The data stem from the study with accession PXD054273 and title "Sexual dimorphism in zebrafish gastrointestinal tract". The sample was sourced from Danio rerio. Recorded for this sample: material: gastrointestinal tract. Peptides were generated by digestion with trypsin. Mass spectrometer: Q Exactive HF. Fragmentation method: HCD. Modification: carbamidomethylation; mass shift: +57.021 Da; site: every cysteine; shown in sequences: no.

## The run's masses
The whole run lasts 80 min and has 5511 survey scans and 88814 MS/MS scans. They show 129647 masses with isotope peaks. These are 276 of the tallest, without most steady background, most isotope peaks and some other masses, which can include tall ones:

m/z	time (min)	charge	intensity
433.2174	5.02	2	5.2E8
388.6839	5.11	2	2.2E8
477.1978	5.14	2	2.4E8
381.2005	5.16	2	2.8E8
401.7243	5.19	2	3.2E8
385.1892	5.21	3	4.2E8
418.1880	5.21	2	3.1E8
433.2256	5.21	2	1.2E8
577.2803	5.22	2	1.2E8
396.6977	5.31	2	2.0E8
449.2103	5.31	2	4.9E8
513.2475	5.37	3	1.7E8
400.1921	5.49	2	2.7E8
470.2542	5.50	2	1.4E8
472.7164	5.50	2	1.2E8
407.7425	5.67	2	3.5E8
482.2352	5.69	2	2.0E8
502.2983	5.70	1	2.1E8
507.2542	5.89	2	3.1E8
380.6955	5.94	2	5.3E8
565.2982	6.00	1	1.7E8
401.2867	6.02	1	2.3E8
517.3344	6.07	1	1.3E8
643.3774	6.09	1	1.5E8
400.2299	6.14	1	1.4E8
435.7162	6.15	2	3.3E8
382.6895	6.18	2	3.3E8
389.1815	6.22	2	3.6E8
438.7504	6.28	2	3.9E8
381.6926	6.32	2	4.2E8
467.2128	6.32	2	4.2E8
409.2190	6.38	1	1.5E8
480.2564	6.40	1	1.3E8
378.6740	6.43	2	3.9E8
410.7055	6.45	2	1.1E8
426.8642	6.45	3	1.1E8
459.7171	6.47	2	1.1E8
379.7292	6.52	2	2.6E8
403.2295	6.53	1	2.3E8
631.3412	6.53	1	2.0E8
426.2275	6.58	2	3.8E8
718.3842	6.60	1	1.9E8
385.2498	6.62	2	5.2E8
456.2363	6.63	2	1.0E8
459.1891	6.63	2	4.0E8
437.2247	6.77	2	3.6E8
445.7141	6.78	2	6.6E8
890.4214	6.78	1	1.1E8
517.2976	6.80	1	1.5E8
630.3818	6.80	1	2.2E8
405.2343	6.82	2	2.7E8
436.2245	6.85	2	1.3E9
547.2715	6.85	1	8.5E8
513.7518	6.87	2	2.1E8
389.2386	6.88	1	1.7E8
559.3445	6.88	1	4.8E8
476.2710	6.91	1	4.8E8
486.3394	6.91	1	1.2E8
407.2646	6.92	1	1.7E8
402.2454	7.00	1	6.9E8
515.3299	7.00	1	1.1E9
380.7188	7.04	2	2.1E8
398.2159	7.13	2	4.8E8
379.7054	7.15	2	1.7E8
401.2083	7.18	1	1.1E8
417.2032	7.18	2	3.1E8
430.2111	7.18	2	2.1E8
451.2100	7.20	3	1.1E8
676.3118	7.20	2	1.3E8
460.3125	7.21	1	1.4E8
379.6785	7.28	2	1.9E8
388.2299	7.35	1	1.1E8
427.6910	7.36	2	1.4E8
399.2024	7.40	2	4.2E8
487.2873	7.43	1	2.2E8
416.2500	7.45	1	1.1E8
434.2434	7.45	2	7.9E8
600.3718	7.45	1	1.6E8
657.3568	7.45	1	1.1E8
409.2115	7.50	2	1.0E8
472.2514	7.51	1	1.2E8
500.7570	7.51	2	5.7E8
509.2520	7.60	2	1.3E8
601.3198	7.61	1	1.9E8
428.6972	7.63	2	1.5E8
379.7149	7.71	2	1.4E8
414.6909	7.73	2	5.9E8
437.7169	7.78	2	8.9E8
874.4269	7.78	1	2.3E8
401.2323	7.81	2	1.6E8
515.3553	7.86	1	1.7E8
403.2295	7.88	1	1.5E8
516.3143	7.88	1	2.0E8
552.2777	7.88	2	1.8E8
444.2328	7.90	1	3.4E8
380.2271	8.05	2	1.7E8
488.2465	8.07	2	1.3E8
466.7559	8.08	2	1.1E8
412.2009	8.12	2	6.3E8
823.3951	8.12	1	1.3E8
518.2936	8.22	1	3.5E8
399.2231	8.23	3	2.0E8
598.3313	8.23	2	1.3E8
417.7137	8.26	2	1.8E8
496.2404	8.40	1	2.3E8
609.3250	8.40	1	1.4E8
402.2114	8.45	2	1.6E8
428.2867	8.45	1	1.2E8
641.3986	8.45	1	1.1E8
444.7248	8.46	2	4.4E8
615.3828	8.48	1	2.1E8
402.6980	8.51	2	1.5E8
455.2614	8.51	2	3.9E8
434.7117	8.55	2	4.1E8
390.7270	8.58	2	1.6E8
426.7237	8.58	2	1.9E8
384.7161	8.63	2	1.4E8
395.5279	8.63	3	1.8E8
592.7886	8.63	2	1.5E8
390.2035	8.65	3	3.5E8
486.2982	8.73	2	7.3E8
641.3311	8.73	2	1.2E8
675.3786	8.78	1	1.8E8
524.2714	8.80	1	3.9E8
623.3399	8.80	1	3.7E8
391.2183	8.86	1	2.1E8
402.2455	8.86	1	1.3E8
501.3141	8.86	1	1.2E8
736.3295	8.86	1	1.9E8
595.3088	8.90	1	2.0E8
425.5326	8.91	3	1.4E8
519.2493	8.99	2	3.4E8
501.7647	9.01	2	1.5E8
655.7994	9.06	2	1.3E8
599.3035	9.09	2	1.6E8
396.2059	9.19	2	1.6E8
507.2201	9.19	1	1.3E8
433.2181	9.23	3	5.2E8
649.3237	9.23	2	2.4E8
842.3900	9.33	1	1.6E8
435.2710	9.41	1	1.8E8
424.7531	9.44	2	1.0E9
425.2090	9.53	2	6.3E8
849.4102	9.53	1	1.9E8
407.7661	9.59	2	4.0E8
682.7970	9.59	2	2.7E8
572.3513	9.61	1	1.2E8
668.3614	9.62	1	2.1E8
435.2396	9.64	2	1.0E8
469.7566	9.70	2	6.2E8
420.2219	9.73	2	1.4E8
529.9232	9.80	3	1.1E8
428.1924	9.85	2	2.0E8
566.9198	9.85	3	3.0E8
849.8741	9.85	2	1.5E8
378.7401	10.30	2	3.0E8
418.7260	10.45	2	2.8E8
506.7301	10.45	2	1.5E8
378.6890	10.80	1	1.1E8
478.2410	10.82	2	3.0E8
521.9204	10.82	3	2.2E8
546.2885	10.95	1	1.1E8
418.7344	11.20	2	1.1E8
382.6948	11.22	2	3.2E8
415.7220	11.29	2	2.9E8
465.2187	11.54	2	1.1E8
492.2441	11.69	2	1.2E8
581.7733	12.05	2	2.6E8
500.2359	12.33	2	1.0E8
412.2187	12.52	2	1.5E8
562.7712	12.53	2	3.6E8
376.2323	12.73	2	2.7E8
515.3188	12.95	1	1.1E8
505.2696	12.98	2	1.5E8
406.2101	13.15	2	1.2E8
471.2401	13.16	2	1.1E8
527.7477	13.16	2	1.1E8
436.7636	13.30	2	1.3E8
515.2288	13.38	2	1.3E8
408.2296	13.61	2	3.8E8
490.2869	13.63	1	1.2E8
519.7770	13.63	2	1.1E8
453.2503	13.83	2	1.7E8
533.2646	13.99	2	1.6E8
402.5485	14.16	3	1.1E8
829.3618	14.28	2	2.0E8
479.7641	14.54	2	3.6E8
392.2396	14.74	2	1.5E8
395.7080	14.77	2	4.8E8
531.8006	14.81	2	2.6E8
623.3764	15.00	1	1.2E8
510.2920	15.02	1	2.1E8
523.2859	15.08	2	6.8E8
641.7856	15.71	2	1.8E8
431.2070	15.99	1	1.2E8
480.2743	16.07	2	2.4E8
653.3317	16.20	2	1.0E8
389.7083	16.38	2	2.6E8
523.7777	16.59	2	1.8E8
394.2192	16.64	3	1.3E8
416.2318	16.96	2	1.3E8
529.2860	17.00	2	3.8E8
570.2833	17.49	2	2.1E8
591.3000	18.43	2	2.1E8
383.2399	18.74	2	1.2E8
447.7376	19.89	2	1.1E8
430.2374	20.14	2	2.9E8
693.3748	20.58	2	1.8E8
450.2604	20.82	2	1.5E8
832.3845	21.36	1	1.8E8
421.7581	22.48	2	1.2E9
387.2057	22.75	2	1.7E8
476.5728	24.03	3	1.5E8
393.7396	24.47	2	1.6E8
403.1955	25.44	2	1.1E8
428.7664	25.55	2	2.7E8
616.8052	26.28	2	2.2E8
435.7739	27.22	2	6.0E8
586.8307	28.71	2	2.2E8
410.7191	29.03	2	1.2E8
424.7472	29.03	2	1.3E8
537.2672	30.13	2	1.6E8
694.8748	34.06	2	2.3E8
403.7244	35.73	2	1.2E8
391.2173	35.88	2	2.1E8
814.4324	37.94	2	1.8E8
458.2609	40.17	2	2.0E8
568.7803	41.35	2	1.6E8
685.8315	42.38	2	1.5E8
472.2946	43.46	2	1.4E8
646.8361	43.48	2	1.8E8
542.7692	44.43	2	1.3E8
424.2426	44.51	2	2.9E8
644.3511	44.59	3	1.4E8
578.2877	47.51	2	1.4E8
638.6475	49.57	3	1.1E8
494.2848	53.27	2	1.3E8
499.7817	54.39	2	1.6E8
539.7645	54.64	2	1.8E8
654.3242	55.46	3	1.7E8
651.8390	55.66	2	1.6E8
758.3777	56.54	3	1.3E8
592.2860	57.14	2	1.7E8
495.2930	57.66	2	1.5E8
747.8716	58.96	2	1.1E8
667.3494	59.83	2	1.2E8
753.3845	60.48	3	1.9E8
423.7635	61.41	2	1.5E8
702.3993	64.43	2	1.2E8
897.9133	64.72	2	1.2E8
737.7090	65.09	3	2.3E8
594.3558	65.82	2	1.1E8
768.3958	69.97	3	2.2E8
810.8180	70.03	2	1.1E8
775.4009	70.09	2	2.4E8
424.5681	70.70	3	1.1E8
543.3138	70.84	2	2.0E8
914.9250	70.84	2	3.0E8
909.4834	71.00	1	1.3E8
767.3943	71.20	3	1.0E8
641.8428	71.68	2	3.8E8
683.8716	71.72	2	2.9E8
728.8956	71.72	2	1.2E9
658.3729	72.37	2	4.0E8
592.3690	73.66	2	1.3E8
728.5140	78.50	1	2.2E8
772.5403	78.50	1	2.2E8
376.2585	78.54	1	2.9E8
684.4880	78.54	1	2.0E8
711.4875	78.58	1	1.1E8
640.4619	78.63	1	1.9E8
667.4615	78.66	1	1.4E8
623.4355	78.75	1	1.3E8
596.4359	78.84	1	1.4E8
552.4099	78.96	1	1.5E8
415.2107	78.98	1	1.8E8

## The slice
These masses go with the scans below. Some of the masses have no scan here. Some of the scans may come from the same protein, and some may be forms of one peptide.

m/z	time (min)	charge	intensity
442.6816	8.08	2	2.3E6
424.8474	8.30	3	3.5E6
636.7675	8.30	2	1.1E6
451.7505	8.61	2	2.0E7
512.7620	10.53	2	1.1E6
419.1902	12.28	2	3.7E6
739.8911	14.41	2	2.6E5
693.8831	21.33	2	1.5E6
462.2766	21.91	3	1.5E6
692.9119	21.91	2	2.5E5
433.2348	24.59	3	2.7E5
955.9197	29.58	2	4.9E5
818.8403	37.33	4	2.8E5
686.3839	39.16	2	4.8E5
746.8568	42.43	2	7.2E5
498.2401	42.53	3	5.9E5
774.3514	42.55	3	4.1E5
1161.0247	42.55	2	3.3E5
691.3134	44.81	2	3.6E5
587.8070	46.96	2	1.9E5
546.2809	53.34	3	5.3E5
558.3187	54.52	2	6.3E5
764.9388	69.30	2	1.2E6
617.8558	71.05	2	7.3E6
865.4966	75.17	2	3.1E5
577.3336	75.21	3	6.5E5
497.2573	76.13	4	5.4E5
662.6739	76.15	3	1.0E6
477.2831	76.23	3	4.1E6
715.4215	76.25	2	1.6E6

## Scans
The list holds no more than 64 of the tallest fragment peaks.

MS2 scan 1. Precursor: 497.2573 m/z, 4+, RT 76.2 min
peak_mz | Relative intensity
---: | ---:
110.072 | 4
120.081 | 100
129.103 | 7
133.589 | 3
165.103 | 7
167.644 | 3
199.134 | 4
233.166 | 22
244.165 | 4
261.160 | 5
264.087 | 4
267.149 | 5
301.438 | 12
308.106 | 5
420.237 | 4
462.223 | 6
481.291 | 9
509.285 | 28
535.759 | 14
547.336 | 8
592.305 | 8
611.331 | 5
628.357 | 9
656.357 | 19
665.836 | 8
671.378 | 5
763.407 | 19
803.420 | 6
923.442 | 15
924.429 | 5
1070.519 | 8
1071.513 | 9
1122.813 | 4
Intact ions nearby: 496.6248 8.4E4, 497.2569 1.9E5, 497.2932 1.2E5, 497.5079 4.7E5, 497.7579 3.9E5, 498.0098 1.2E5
ID: RPPSAFFIFCSEFRPK (near certain, 99%)
Source protein: High mobility group box 1a (hmgb1a, Q6NX86)
Fragment annotation: F immonium (120.081), y1-H2O+ (129.103), FI-CO internal (233.166), y2+ (244.165), FI internal (261.160), FC internal (308.106), b4-H2O+ (420.237), y7++ (462.223), a5+ (481.291), b5+ (509.285), y8++ (535.759), y4+ (547.336), y9++ (592.305), a6+ (628.357), b6+ (656.357), y10++ (665.836), y6+ (763.407), b7+ (803.420), y7+ (923.442), y8+ (1070.519), y8+ isotope (1071.513)

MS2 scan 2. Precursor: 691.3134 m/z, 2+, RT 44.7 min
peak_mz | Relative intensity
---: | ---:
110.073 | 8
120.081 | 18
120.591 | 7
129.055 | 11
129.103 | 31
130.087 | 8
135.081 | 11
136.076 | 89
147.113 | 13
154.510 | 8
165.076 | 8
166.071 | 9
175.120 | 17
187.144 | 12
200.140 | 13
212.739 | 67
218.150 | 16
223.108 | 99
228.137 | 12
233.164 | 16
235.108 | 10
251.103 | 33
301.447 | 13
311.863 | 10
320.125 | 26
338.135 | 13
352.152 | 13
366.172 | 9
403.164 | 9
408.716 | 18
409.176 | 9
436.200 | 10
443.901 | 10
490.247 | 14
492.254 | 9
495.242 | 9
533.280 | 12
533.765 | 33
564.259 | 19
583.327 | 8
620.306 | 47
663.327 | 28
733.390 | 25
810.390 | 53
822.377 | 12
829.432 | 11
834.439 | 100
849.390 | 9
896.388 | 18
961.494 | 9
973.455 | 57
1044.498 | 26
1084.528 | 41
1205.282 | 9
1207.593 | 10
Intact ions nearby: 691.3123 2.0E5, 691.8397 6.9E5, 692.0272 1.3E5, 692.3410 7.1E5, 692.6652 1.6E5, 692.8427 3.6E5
ID: SSYAYFVQTCR (near certain, 99%)
Source protein: High mobility group box 1a (hmgb1a, Q6NX86)
Fragment annotation: F immonium (120.081), Y immonium (136.076), y1+ (175.120), b3-H2O+ (320.125), b3+ (338.135), b4+ (409.176), y3+ (436.200), y4+ (564.259), y5+ (663.327), y6+ (810.390), y7+ (973.455), y8+ (1044.498)

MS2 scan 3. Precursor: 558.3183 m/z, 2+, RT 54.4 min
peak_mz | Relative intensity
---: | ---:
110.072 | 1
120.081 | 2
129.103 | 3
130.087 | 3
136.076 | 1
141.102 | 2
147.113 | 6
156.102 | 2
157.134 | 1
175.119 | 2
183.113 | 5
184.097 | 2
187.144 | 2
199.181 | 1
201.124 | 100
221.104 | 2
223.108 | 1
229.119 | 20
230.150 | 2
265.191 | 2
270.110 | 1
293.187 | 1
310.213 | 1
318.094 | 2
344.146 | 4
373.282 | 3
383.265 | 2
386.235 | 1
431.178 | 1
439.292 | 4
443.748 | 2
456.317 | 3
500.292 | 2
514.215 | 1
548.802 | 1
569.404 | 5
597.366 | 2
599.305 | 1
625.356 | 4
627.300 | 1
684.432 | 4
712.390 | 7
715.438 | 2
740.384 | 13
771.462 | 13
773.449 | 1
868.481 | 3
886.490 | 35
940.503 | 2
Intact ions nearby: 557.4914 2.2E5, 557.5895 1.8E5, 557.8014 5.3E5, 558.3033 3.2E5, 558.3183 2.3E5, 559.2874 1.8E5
ID: ASELLQVIDK (toss-up, 60%)
Source protein: Anaphase-promoting complex subunit 4 (anapc4, A0A8M2B7D6), if the peptide is right
Fragment annotation: y1-H2O+ (129.103), y1-NH3+ (130.087), y1+ (147.113), b3-H2O+ (270.110), y6+ (715.438)

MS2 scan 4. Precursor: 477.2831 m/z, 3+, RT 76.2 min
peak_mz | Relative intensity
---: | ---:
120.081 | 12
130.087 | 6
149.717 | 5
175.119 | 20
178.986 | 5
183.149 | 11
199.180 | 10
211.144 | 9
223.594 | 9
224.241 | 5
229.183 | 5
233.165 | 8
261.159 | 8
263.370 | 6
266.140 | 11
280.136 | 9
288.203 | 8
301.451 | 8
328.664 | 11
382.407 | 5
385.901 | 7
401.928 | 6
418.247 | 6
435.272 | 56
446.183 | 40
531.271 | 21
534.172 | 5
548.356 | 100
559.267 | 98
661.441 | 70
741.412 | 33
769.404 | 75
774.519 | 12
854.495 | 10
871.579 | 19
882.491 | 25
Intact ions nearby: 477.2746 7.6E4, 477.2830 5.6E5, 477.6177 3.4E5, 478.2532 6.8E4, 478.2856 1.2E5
ID: RECLPLIIFLR (near certain, 99%)
Source protein: Small ribosomal subunit protein eS4 (rps4x, Q642H9)
Fragment annotation: F immonium (120.081), y1+ (175.119), LP-CO internal (183.149), LP internal (211.144), b3++ (223.594), IF-CO internal (233.165), IF internal (261.159), b4++ (280.136), y2+ (288.203), b5++ (328.664), y3-NH3+ (418.247), y3+ (435.272), b3+ (446.183), a4+ (531.271), y4+ (548.356), b4+ (559.267), y5+ (661.441), a6+ (741.412), b6+ (769.404), y6+ (774.519), a7+ (854.495), y7+ (871.579), b7+ (882.491)

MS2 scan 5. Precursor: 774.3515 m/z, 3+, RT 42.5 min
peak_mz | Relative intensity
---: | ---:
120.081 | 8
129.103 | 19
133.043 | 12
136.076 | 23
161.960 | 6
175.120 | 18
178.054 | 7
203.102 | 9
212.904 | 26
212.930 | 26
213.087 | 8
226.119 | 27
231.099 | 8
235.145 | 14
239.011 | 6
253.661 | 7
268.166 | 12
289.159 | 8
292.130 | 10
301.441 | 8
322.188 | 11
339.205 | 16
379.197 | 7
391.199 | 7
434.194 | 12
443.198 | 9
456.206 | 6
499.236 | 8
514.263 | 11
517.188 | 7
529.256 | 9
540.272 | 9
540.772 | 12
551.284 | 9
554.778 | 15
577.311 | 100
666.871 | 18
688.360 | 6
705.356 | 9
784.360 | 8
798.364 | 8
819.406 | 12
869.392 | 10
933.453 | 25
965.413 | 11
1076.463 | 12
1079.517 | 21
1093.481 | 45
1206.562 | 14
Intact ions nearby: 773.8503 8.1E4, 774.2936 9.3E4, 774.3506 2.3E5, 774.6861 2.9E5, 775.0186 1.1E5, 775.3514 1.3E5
ID: ETPQICGQNSICNNQPGTFR (near certain, 99%)
Source protein: Nidogen 1a (nid1a, F1RAG3)
Fragment annotation: F immonium (120.081), C(cam) immonium (133.043), y1+ (175.120), a2+ (203.102), b2-H2O+ (213.087), PQ internal (226.119), b2+ (231.099), y5++ (289.159), y2+ (322.188), PQI internal (339.205), b4+ (456.206), PQIC internal (499.236), b5-H2O+ (551.284), y5+ (577.311), y6+ (705.356), y7+ (819.406), y8+ (933.453), y9-NH3+ (1076.463), y9+ (1093.481), y10+ (1206.562)

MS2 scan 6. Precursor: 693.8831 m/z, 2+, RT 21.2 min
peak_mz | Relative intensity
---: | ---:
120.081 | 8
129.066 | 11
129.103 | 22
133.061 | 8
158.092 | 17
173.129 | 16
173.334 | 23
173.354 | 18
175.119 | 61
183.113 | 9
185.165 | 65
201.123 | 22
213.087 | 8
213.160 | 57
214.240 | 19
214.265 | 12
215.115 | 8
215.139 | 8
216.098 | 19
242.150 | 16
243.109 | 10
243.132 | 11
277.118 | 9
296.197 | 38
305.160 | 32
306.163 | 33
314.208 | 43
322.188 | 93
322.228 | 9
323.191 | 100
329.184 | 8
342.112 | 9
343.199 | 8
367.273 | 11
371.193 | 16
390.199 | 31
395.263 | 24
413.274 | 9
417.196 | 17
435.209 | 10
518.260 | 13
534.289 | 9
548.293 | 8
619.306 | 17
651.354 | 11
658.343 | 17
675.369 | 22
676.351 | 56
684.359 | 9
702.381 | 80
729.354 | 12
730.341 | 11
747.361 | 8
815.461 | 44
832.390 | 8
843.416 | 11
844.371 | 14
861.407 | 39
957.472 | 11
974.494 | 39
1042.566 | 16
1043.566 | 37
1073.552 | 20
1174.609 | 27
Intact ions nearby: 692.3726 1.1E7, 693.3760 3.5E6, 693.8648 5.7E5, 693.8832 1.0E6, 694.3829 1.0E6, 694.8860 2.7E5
ID: VLTVINQTQKEN (near certain, 99%)
Source protein: Large ribosomal subunit protein uL29 (rpl35, Q8JHJ1)
Fragment annotation: y1+ (133.061), a2+ (185.165), b2+ (213.160), b3-H2O+ (296.197), b3+ (314.208), y3+ (390.199), b4-H2O+ (395.263), b4+ (413.274), y4+ (518.260), y5+ (619.306), y6-H2O+ (729.354), y6-NH3+ (730.341), y6+ (747.361), y7+ (861.407), y8-NH3+ (957.472), y8+ (974.494), y9+ (1073.552), y10+ (1174.609)

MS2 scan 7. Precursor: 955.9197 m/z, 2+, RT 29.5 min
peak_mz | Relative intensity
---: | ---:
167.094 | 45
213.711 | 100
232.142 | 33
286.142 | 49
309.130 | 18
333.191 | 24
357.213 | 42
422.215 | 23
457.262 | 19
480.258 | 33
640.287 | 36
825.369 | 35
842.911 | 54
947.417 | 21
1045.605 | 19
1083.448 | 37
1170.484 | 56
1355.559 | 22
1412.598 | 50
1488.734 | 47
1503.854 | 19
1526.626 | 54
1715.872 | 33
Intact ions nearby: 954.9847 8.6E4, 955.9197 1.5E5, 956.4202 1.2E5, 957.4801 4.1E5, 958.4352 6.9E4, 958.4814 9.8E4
ID: IGDVNGGQSEENACFTGR (near certain, 99%)
Source protein: Nidogen 1a (nid1a, F1RAG3)
Fragment annotation: y2+ (232.142), b3+ (286.142), y3+ (333.191), y4+ (480.258), y5+ (640.287), y7+ (825.369), prec-NH3++ (947.417), y9+ (1083.448), y10+ (1170.484), y12+ (1355.559), y13+ (1412.598), y14+ (1526.626)

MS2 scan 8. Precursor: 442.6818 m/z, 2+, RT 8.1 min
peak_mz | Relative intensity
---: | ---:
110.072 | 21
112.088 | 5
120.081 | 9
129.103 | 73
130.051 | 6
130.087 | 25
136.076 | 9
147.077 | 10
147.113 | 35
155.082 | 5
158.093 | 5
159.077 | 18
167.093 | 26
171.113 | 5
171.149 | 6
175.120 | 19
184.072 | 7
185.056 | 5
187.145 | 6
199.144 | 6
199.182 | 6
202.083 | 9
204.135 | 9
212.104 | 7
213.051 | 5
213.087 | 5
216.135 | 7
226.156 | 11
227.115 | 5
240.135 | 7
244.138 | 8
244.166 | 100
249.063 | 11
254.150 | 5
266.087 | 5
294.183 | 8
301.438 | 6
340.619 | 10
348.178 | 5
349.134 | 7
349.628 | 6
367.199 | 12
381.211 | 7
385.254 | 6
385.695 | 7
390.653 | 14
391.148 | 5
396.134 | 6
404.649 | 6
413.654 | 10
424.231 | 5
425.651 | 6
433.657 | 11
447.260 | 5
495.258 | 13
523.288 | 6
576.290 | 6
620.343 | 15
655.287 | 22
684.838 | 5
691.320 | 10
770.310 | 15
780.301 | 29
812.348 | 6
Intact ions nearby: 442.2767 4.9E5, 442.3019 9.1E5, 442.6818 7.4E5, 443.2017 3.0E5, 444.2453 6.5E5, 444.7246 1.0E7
ID: NDCNSFK (near certain, 99%)
Source protein: trypsin (LOC137489056, A0AB32TCW8)
Fragment annotation: F immonium (120.081), y1-H2O+ (129.103), y1-NH3+ (130.087), y1+ (147.113), a2+ (202.083), b2-NH3+ (213.051), y2+ (294.183), y3+ (381.211), y4+ (495.258), y5+ (655.287), y6+ (770.310)

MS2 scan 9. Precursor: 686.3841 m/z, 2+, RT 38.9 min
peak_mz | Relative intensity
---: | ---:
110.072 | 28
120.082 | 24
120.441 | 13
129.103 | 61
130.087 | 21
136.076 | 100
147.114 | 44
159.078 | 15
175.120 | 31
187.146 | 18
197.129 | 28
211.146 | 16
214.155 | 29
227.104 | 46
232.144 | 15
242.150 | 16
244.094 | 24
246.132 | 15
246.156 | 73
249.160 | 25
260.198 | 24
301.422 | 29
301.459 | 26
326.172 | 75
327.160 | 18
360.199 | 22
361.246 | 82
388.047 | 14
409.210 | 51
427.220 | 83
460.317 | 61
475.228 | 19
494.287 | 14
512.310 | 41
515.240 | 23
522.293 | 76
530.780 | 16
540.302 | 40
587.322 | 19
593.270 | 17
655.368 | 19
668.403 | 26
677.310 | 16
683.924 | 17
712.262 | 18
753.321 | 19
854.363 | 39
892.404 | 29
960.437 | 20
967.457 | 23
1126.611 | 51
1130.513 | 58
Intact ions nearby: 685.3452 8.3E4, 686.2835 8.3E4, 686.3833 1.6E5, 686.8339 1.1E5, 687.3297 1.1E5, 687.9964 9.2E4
ID: EPVTKINAVSSAR (long shot, 35%)
Source protein: Kinesin-like protein KIF21A (si:cabz01066312.1, A0A1L1QZA5), if the peptide is right
Fragment annotation: y1+ (175.120), b2+ (227.104), y2+ (246.156), b3+ (326.172), b4-H2O+ (409.210), b4+ (427.220), b6+ (668.403), b11+ (1126.611)

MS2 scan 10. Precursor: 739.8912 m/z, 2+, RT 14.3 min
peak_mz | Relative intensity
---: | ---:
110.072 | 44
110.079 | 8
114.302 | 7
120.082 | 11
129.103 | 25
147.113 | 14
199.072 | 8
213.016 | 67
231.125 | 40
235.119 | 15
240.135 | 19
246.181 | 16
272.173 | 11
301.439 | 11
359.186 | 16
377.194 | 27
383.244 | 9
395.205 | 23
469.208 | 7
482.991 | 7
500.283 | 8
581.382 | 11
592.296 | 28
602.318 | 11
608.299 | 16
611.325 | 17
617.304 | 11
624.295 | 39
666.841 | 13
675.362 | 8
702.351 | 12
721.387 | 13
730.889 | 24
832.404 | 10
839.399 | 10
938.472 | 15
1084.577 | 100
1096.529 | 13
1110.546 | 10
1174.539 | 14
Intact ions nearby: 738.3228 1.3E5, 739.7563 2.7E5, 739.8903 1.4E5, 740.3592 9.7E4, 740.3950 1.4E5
ID: EKHPGSFDVVHVK (near certain, 99%)
Source protein: Small ribosomal subunit protein eS4 (rps4x, Q642H9)
Fragment annotation: H immonium (110.072), F immonium (120.082), y1-H2O+ (129.103), y1+ (147.113), HP internal (235.119), b2-H2O+ (240.135), y2+ (246.181), b3-H2O+ (377.194), y3+ (383.244), b3+ (395.205), y5+ (581.382), y11-H2O++ (602.318), b11-H2O++ (608.299), y11++ (611.325), b11++ (617.304), b12++ (666.841), y12++ (675.362), prec-H2O++ (730.889), y10+ (1084.577), b10+ (1096.529)

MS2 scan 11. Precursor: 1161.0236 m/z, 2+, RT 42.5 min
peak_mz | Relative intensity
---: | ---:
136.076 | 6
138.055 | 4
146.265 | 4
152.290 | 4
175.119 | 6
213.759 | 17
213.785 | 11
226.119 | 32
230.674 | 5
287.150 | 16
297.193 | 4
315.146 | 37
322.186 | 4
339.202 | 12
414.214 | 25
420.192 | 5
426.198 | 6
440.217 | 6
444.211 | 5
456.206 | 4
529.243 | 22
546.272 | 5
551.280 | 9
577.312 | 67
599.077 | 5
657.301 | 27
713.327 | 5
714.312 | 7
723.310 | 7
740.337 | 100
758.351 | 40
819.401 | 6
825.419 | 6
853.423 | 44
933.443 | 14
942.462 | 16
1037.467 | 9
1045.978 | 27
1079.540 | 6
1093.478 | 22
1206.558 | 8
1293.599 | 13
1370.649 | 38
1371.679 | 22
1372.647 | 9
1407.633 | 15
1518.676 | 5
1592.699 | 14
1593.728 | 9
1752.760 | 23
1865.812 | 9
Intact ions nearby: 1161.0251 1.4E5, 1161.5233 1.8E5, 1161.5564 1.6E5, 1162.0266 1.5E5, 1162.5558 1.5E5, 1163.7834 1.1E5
The same neutral mass as scan 5, in a different charge state and at about the same time. The peaks in common include scan 5's b4+, y1+, y2+, y5+, y7+, y8+, y9+ and y10+.
ID: ETPQICGQNSICNNQPGTFR (near certain, 99%)
Source protein: Nidogen 1a (nid1a, F1RAG3)
Fragment annotation: y1+ (175.119), y2+ (322.186), PQI internal (339.202), b4+ (456.206), b5-H2O+ (551.280), y5+ (577.312), y7+ (819.401), y8+ (933.443), y18-NH3++ (1037.467), y18++ (1045.978), y9+ (1093.478), y10+ (1206.558), y11+ (1293.599), y12+ (1407.633), y13-NH3+ (1518.676), y14+ (1592.699), y15+ (1752.760), y16+ (1865.812)

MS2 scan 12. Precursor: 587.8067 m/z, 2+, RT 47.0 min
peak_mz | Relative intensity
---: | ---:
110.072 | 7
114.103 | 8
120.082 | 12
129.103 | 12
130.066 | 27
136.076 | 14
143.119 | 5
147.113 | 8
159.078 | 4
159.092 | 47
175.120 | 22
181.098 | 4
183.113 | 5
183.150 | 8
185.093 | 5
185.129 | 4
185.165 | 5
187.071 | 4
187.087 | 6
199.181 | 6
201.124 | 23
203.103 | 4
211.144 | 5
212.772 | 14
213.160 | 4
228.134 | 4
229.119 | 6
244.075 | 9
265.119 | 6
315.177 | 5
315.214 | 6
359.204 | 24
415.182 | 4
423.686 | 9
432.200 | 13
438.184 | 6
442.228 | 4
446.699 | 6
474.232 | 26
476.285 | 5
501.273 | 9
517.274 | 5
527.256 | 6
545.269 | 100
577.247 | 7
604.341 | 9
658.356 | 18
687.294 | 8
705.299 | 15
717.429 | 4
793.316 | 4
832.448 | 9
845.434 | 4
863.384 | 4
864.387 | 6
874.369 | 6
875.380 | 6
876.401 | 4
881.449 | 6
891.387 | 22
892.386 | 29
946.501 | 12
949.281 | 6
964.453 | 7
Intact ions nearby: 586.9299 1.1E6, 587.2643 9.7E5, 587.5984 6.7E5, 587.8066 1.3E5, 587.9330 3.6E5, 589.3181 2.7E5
ID: DLNDLQSTLR (very likely, 90%)
Source protein: Elastin microfibril interfacer 1b (emilin1b, Q0VA81)
Fragment annotation: y1+ (175.120), a2+ (201.124), b2+ (229.119), y4+ (476.285), y5+ (604.341), y6+ (717.429), y7+ (832.448), y8+ (946.501)

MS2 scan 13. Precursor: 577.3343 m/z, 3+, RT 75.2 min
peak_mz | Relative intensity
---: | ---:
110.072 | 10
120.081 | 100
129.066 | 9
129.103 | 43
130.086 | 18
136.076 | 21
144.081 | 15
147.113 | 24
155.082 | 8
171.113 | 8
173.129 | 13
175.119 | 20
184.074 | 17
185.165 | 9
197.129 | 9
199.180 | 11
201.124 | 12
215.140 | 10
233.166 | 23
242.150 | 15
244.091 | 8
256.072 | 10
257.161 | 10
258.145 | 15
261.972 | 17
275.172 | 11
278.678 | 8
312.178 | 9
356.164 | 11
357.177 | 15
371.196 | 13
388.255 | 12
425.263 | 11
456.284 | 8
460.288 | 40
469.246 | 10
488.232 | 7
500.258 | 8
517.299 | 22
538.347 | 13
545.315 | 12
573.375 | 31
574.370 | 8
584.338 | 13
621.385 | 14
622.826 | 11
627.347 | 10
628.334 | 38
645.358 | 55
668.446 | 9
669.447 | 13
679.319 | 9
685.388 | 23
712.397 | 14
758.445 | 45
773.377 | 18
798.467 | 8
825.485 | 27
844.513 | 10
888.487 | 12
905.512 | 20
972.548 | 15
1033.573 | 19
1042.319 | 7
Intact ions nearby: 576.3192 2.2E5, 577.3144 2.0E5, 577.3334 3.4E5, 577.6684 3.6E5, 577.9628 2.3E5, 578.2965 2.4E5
ID: VKNEIIGAFIQELQK (near certain, 99%)
Source protein: Vasodilator-stimulated phosphoprotein (vaspb, Q1LVK6)
Fragment annotation: F immonium (120.081), GA internal (129.066), y1-H2O+ (129.103), y1-NH3+ (130.086), y1+ (147.113), IG internal (171.113), IQ internal (242.150), NE internal (244.091), y2-H2O+ (257.161), y2-NH3+ (258.145), y2+ (275.172), NEI internal (357.177), IQE internal (371.196), y3+ (388.255), y4+ (517.299), b5+ (584.338), y5-H2O+ (627.347), y5-NH3+ (628.334), y5+ (645.358), y6+ (758.445), b8+ (825.485), y7-NH3+ (888.487), y7+ (905.512), b9+ (972.548), y9+ (1033.573)

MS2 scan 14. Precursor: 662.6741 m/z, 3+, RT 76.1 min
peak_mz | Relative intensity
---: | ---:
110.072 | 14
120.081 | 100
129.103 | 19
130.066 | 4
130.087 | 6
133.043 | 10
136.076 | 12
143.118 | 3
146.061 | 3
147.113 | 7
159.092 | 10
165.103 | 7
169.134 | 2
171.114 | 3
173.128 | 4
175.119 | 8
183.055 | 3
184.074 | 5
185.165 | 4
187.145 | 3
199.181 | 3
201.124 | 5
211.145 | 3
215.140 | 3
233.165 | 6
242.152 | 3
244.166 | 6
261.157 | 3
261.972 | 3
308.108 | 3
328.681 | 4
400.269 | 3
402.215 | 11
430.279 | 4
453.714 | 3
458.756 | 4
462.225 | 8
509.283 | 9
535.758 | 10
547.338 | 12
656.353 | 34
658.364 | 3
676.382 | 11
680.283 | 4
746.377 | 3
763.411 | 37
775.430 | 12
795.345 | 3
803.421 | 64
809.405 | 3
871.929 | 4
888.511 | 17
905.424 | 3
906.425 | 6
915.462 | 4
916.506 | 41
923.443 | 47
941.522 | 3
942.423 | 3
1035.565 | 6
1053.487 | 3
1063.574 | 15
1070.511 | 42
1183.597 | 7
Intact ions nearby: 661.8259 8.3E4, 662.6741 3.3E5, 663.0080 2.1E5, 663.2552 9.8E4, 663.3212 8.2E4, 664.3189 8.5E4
Same neutral mass as scan 1, at another charge and at about the same time. Shared peaks include scan 1's b7+, y2+, y4+, y6+, y7+, y7++, y8+ and y8++.
ID: RPPSAFFIFCSEFRPK (near certain, 99%)
Source protein: High mobility group box 1a (hmgb1a, Q6NX86)
Fragment annotation: F immonium (120.081), y1-H2O+ (129.103), y1-NH3+ (130.087), C(cam) immonium (133.043), y1+ (147.113), y2+ (244.166), FC internal (308.108), b6++ (328.681), y3+ (400.269), b7++ (402.215), y7-NH3++ (453.714), b8++ (458.756), y7++ (462.225), b5+ (509.283), y8++ (535.758), y4+ (547.338), b6+ (656.353), y5-H2O+ (658.364), y5+ (676.382), y6+ (763.411), a7+ (775.430), b7+ (803.421), y13-H2O++ (809.405), b14++ (871.929), a8+ (888.511), y7-H2O+ (905.424), y15++ (915.462), b8+ (916.506), y7+ (923.443), y8-NH3+ (1053.487), b9+ (1063.574), y8+ (1070.511), y9+ (1183.597)

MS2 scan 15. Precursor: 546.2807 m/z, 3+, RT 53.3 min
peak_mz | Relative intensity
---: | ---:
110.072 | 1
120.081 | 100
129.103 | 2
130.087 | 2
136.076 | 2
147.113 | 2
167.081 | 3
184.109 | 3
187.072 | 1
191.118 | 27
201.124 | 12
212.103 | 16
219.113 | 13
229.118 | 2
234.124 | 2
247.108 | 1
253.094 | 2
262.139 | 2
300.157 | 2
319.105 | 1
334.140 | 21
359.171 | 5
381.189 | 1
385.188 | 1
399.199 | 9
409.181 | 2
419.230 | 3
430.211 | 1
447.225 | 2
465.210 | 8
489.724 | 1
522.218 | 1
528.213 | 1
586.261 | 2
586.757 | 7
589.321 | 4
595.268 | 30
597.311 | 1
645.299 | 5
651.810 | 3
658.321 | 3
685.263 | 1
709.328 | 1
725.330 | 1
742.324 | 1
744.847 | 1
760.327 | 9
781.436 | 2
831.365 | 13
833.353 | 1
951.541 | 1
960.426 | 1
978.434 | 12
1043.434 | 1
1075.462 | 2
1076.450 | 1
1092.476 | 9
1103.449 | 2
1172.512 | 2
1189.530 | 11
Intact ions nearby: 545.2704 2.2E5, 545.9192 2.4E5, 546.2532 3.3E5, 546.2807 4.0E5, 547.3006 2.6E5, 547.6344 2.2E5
ID: SDIGSPEGIAIDHLGR (very likely, 90%)
Source protein: Nidogen 1a (nid1a, F1RAG3)
Fragment annotation: H immonium (110.072), y11++ (589.321), y5+ (597.311), y7+ (781.436), y9+ (951.541)

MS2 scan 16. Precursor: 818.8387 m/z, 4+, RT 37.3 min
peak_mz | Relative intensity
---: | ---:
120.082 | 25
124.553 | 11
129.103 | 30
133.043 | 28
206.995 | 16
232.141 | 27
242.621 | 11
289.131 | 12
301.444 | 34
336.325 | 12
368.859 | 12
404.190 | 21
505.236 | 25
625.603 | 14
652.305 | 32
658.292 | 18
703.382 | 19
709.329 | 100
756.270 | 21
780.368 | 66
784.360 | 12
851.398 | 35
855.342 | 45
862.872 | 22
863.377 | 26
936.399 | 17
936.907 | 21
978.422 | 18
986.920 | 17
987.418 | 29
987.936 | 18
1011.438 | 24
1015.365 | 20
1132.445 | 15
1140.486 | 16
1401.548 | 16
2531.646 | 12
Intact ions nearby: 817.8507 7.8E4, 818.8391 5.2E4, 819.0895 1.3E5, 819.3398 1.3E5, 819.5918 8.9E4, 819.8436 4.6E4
ID: HGCDTNAVCKPGQGNQFTCECAAGFTGDGR (near certain, 99%)
Source protein: Nidogen 1a (nid1a, F1RAG3)
Fragment annotation: F immonium (120.082), C(cam) immonium (133.043), y2+ (232.141), CK internal (289.131), y4+ (404.190), y5+ (505.236), y6+ (652.305), b18+++ (658.292), y7+ (709.329), b7+ (756.270), y8+ (780.368), y9+ (851.398), b8+ (855.342), b16++ (862.872), y24+++ (863.377), b17++ (936.399), b17++ isotope (936.907), b18-NH3++ (978.422), b18++ (986.920), b18++ isotope (987.418), y10+ (1011.438), b9+ (1015.365), y11+ (1140.486), y13+ (1401.548)

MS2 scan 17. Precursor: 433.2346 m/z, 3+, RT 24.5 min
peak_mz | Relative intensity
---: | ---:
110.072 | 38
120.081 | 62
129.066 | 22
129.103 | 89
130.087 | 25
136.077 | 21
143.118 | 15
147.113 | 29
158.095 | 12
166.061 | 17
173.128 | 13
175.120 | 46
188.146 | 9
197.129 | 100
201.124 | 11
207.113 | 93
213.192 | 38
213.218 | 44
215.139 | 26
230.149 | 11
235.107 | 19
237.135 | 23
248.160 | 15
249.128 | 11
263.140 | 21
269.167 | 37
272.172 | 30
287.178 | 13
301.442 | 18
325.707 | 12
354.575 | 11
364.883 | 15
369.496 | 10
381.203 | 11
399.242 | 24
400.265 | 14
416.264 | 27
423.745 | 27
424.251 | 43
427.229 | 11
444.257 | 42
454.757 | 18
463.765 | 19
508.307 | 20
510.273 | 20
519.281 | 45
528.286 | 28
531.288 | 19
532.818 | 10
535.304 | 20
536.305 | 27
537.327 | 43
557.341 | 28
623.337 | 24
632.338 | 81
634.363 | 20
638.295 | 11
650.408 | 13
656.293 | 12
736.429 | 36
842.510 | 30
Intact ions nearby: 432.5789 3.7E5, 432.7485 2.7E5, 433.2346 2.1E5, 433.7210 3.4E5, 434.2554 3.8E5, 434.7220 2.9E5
ID: EIEEFIHKPR (near certain, 99%)
Source protein: Exosome RNA helicase MTR4 (mtrex, Q6P7X6)
Fragment annotation: H immonium (110.072), F immonium (120.081), y1-NH3+ (158.095), y1+ (175.120), a2+ (215.139), y4++ (269.167), y2+ (272.172), y5++ (325.707), y6++ (399.242), y3+ (400.265), prec-H2O+++ (427.229), y7-H2O++ (454.757), y7++ (463.765), y8-H2O++ (519.281), y8++ (528.286), y4+ (537.327), y5+ (650.408)

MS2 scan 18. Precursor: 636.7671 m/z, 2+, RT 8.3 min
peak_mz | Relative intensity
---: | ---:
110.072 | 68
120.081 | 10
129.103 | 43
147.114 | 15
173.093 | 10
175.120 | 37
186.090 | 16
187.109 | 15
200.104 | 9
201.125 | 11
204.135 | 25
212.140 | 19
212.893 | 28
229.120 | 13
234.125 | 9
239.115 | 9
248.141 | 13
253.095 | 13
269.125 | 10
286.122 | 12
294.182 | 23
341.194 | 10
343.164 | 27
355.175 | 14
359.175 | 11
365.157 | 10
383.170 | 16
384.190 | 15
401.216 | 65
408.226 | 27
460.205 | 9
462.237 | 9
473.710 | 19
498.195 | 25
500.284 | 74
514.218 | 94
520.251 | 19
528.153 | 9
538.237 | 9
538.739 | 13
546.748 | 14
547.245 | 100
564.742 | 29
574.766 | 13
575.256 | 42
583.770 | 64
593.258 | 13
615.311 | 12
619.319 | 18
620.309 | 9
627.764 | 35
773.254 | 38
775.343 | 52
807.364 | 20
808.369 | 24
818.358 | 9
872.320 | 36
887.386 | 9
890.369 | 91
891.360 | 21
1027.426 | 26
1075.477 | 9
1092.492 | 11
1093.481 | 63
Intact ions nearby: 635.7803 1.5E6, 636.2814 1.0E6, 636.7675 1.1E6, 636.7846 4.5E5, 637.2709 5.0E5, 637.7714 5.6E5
ID: SGTHDCDVPER (near certain, 99%)
Source protein: Nidogen 1a (nid1a, F1RAG3)
Fragment annotation: H immonium (110.072), y1+ (175.120), TH internal (239.115), HD internal (253.095), a4+ (355.175), b4-H2O+ (365.157), b4+ (383.170), y3-NH3+ (384.190), y3+ (401.216), b5+ (498.195), y4+ (500.284), y8++ (514.218), HDCD internal (528.153), y9++ (564.742), y10++ (593.258), y5+ (615.311), prec-H2O++ (627.764), b7+ (773.254), y6+ (775.343), b8+ (872.320), y7+ (890.369), y8+ (1027.426)

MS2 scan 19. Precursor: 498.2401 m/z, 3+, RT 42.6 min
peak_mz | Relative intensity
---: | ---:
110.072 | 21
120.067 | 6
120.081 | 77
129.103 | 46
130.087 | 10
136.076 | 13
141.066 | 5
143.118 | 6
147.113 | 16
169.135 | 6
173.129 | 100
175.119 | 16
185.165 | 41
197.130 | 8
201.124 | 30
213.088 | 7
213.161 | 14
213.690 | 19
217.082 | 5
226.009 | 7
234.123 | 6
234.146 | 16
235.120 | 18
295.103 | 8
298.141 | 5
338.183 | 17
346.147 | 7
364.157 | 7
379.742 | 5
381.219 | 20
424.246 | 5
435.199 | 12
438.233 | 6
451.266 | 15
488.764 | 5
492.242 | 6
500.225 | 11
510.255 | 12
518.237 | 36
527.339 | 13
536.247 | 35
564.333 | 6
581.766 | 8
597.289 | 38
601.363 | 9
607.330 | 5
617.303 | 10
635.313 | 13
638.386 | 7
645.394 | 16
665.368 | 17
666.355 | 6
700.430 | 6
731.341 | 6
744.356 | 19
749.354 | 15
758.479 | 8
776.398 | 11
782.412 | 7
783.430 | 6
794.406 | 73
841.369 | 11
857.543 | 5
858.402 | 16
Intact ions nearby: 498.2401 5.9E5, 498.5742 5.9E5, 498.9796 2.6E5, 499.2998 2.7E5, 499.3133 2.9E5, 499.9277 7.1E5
ID: HPEATVNFSEFSK (near certain, 99%)
Source protein: High mobility group box 1a (hmgb1a, Q6NX86)
Fragment annotation: H immonium (110.072), F immonium (120.081), y1-H2O+ (129.103), y1-NH3+ (130.087), y1+ (147.113), TV-CO internal (173.129), TV internal (201.124), SE internal (217.082), y2+ (234.146), b2+ (235.120), PEA internal (298.141), b3-H2O+ (346.147), b3+ (364.157), y3+ (381.219), b4+ (435.199), b9++ (492.242), y4+ (510.255), b5-H2O+ (518.237), b5+ (536.247), y5+ (597.289), b6-H2O+ (617.303), b6+ (635.313), b7-H2O+ (731.341), y6+ (744.356), b7+ (749.354), y7-NH3+ (841.369), y7+ (858.402)

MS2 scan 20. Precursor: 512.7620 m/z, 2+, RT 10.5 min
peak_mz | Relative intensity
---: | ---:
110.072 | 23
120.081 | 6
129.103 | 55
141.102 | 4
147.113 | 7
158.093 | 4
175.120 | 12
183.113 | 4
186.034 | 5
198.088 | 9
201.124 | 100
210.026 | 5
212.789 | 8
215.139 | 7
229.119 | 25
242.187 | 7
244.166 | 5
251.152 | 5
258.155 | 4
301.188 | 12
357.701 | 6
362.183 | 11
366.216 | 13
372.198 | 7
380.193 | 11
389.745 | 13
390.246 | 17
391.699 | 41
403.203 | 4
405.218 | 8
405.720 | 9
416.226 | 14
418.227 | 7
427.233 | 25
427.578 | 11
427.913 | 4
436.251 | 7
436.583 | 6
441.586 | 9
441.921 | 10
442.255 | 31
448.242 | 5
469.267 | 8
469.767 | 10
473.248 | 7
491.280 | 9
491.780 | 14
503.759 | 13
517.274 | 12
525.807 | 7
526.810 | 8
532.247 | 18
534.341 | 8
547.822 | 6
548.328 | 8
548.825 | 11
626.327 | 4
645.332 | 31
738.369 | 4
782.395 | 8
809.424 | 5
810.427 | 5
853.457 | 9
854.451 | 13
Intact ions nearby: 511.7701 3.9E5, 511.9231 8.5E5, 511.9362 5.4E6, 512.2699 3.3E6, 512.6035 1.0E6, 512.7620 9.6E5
ID: ELHLENNR (very likely, 95%)
Source protein: Biglycan (bgnb, B7ZDB5)
Fragment annotation: H immonium (110.072), y1-NH3+ (158.093), y1+ (175.120), a2+ (215.139), b3-H2O+ (362.183), b3+ (380.193), y6++ (391.699), y3+ (403.203), y7++ (448.242), prec-H2O++ (503.759), y4+ (532.247), y5+ (645.332), y6+ (782.395)

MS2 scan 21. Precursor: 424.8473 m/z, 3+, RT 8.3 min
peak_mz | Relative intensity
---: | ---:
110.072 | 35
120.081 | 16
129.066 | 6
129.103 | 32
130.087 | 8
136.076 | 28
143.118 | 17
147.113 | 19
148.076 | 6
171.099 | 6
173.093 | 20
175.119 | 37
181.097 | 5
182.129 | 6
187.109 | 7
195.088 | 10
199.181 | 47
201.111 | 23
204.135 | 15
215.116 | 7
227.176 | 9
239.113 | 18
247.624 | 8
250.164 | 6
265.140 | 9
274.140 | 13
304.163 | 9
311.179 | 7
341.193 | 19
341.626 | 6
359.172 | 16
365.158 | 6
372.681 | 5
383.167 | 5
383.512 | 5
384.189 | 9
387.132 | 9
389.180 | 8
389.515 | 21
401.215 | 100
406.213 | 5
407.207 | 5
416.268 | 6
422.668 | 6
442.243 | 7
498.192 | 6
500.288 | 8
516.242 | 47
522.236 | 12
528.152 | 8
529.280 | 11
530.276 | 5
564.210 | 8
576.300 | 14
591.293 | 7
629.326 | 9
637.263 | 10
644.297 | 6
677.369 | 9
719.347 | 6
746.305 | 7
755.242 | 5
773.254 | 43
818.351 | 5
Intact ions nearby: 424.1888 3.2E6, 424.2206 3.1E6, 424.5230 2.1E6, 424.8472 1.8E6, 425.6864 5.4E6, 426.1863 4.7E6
Same neutral mass as scan 18, in a different charge state and at about the same time. Shared peaks include scan 18's b4+, b5+, b7+, y1+, y3+ and y4+.
ID: SGTHDCDVPER (near certain, 99%)
Source protein: Nidogen 1a (nid1a, F1RAG3)
Fragment annotation: H immonium (110.072), y1+ (175.119), y3++ (201.111), y2+ (304.163), b4-H2O+ (365.158), b4+ (383.167), y3-NH3+ (384.189), b7++ (387.132), y3+ (401.215), b5+ (498.192), y4+ (500.288), HDCD internal (528.152), b7-H2O+ (755.242), b7+ (773.254)

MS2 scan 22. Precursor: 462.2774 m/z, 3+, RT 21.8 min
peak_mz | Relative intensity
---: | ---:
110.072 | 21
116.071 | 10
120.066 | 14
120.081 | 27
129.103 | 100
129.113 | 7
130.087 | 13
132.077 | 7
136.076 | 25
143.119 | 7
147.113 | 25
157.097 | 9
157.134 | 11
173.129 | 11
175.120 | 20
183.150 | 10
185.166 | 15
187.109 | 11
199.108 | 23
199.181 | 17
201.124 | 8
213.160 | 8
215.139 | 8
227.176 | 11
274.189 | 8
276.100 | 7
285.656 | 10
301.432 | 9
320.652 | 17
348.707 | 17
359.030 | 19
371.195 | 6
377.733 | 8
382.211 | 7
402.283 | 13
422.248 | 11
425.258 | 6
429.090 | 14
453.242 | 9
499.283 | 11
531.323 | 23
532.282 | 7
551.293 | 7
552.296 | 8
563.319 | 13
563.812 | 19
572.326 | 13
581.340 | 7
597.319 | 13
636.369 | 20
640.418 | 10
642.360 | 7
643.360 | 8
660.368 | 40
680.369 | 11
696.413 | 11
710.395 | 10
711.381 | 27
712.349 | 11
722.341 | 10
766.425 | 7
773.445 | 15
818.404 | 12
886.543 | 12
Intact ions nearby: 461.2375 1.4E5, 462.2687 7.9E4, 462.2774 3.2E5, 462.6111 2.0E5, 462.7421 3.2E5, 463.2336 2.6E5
ID: IKQELLEEVRK (near certain, 99%)
Source protein: Vasodilator-stimulated phosphoprotein (vaspb, Q1LVK6)
Fragment annotation: y1-H2O+ (129.103), R immonium (129.113), y1-NH3+ (130.087), y1+ (147.113), QEL internal (371.195), y3+ (402.283), b4+ (499.283), y4+ (531.323), y9-H2O++ (563.319), y9-NH3++ (563.812), y9++ (572.326), y10++ (636.369), y5-H2O+ (642.360), y5+ (660.368), y6+ (773.445), y7+ (886.543)

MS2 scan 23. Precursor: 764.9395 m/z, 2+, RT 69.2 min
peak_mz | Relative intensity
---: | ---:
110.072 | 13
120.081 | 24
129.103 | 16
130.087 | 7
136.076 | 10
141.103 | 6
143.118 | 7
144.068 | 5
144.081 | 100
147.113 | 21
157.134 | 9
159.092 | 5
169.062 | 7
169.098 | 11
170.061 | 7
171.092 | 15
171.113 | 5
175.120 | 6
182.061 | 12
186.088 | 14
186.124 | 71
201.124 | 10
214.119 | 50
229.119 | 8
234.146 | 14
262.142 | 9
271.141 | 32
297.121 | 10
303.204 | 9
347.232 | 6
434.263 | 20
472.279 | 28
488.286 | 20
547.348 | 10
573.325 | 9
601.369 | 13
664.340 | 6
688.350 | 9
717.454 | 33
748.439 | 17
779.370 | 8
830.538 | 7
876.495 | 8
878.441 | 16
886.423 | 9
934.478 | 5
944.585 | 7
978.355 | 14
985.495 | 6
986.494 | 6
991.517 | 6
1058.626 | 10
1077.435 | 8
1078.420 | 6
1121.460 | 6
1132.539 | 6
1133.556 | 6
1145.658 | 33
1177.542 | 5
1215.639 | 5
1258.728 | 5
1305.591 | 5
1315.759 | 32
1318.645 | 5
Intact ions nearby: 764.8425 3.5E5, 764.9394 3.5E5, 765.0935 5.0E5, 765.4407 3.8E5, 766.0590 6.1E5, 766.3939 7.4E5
ID: NVGLSNNIGLISLSK (near certain, 99%)
Source protein: trypsin (LOC137489056, A0AB32TCW8)
Fragment annotation: y1-H2O+ (129.103), y1-NH3+ (130.087), GL-CO internal (143.118), y1+ (147.113), GL internal (171.113), a2+ (186.124), LS internal (201.124), b2+ (214.119), y2+ (234.146), b3+ (271.141), y3+ (347.232), y4+ (434.263), y5+ (547.348), y7+ (717.454), y8+ (830.538), y9+ (944.585), y10+ (1058.626), y11+ (1145.658), y13+ (1315.759)

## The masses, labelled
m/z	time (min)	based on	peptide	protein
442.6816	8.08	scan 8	NDCNSFK	trypsin (A0AB32TCW8)
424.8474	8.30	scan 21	SGTHDCDVPER	nid1a
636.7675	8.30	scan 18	SGTHDCDVPER	nid1a
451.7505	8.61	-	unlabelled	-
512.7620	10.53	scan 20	ELHLENNR	bgnb
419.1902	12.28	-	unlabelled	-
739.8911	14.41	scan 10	EKHPGSFDVVHVK	rps4x
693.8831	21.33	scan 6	VLTVINQTQKEN	rpl35
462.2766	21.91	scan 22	IKQELLEEVRK	vaspb
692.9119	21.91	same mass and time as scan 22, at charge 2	IKQELLEEVRK	vaspb
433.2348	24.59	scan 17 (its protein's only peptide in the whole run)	EIEEFIHKPR	mtrex (rests on one peptide)
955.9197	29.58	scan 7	IGDVNGGQSEENACFTGR	nid1a
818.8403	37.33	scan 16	HGCDTNAVCKPGQGNQFTCECAAGFTGDGR	nid1a
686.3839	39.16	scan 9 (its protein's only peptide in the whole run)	EPVTKINAVSSAR (only a guess)	Kinesin-like protein KIF21A (A0A1L1QZA5), if the peptide is right (rests on one peptide)
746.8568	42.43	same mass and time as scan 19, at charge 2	HPEATVNFSEFSK	hmgb1a
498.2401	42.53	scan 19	HPEATVNFSEFSK	hmgb1a
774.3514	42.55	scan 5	ETPQICGQNSICNNQPGTFR	nid1a
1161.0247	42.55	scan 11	ETPQICGQNSICNNQPGTFR	nid1a
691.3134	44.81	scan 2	SSYAYFVQTCR	hmgb1a
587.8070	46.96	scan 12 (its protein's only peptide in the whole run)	DLNDLQSTLR	emilin1b (rests on one peptide)
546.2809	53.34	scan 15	SDIGSPEGIAIDHLGR	nid1a
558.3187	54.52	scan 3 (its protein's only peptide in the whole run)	ASELLQVIDK (uncertain)	anapc4, if the peptide is right (rests on one peptide)
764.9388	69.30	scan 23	NVGLSNNIGLISLSK	trypsin (A0AB32TCW8)
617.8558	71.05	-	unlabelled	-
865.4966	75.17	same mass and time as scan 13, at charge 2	VKNEIIGAFIQELQK	vaspb
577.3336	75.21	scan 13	VKNEIIGAFIQELQK	vaspb
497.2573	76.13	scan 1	RPPSAFFIFCSEFRPK	hmgb1a
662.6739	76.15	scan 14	RPPSAFFIFCSEFRPK	hmgb1a
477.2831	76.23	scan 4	RECLPLIIFLR	rps4x
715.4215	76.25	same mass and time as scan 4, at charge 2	RECLPLIIFLR	rps4x

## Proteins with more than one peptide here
- Scans 1, 2, 14 and 19: 3 peptides of High mobility group box 1a (hmgb1a, Q6NX86). These scans cover residues 13-23, 30-42 and 96-111 of its 205 residues.
- Scans 4 and 10: 2 peptides of Small ribosomal subunit protein eS4 (rps4x, Q642H9). These scans cover residues 39-49 and 199-211 of its 263 residues.
- Scans 5, 7, 11, 15, 16, 18 and 21: 5 peptides of Nidogen 1a (nid1a, F1RAG3). These scans cover residues 593-640, 650-669, 697-707 and 946-961 of its 1175 residues.
- Scans 8 and 23: 2 peptides of trypsin (LOC137489056, A0AB32TCW8). These scans cover residues 87-93 and 120-134 of its 251 residues.
- Scans 13 and 22: 2 peptides of Vasodilator-stimulated phosphoprotein (vaspb, Q1LVK6). These scans cover residues 412-422 and 427-441 of its 445 residues.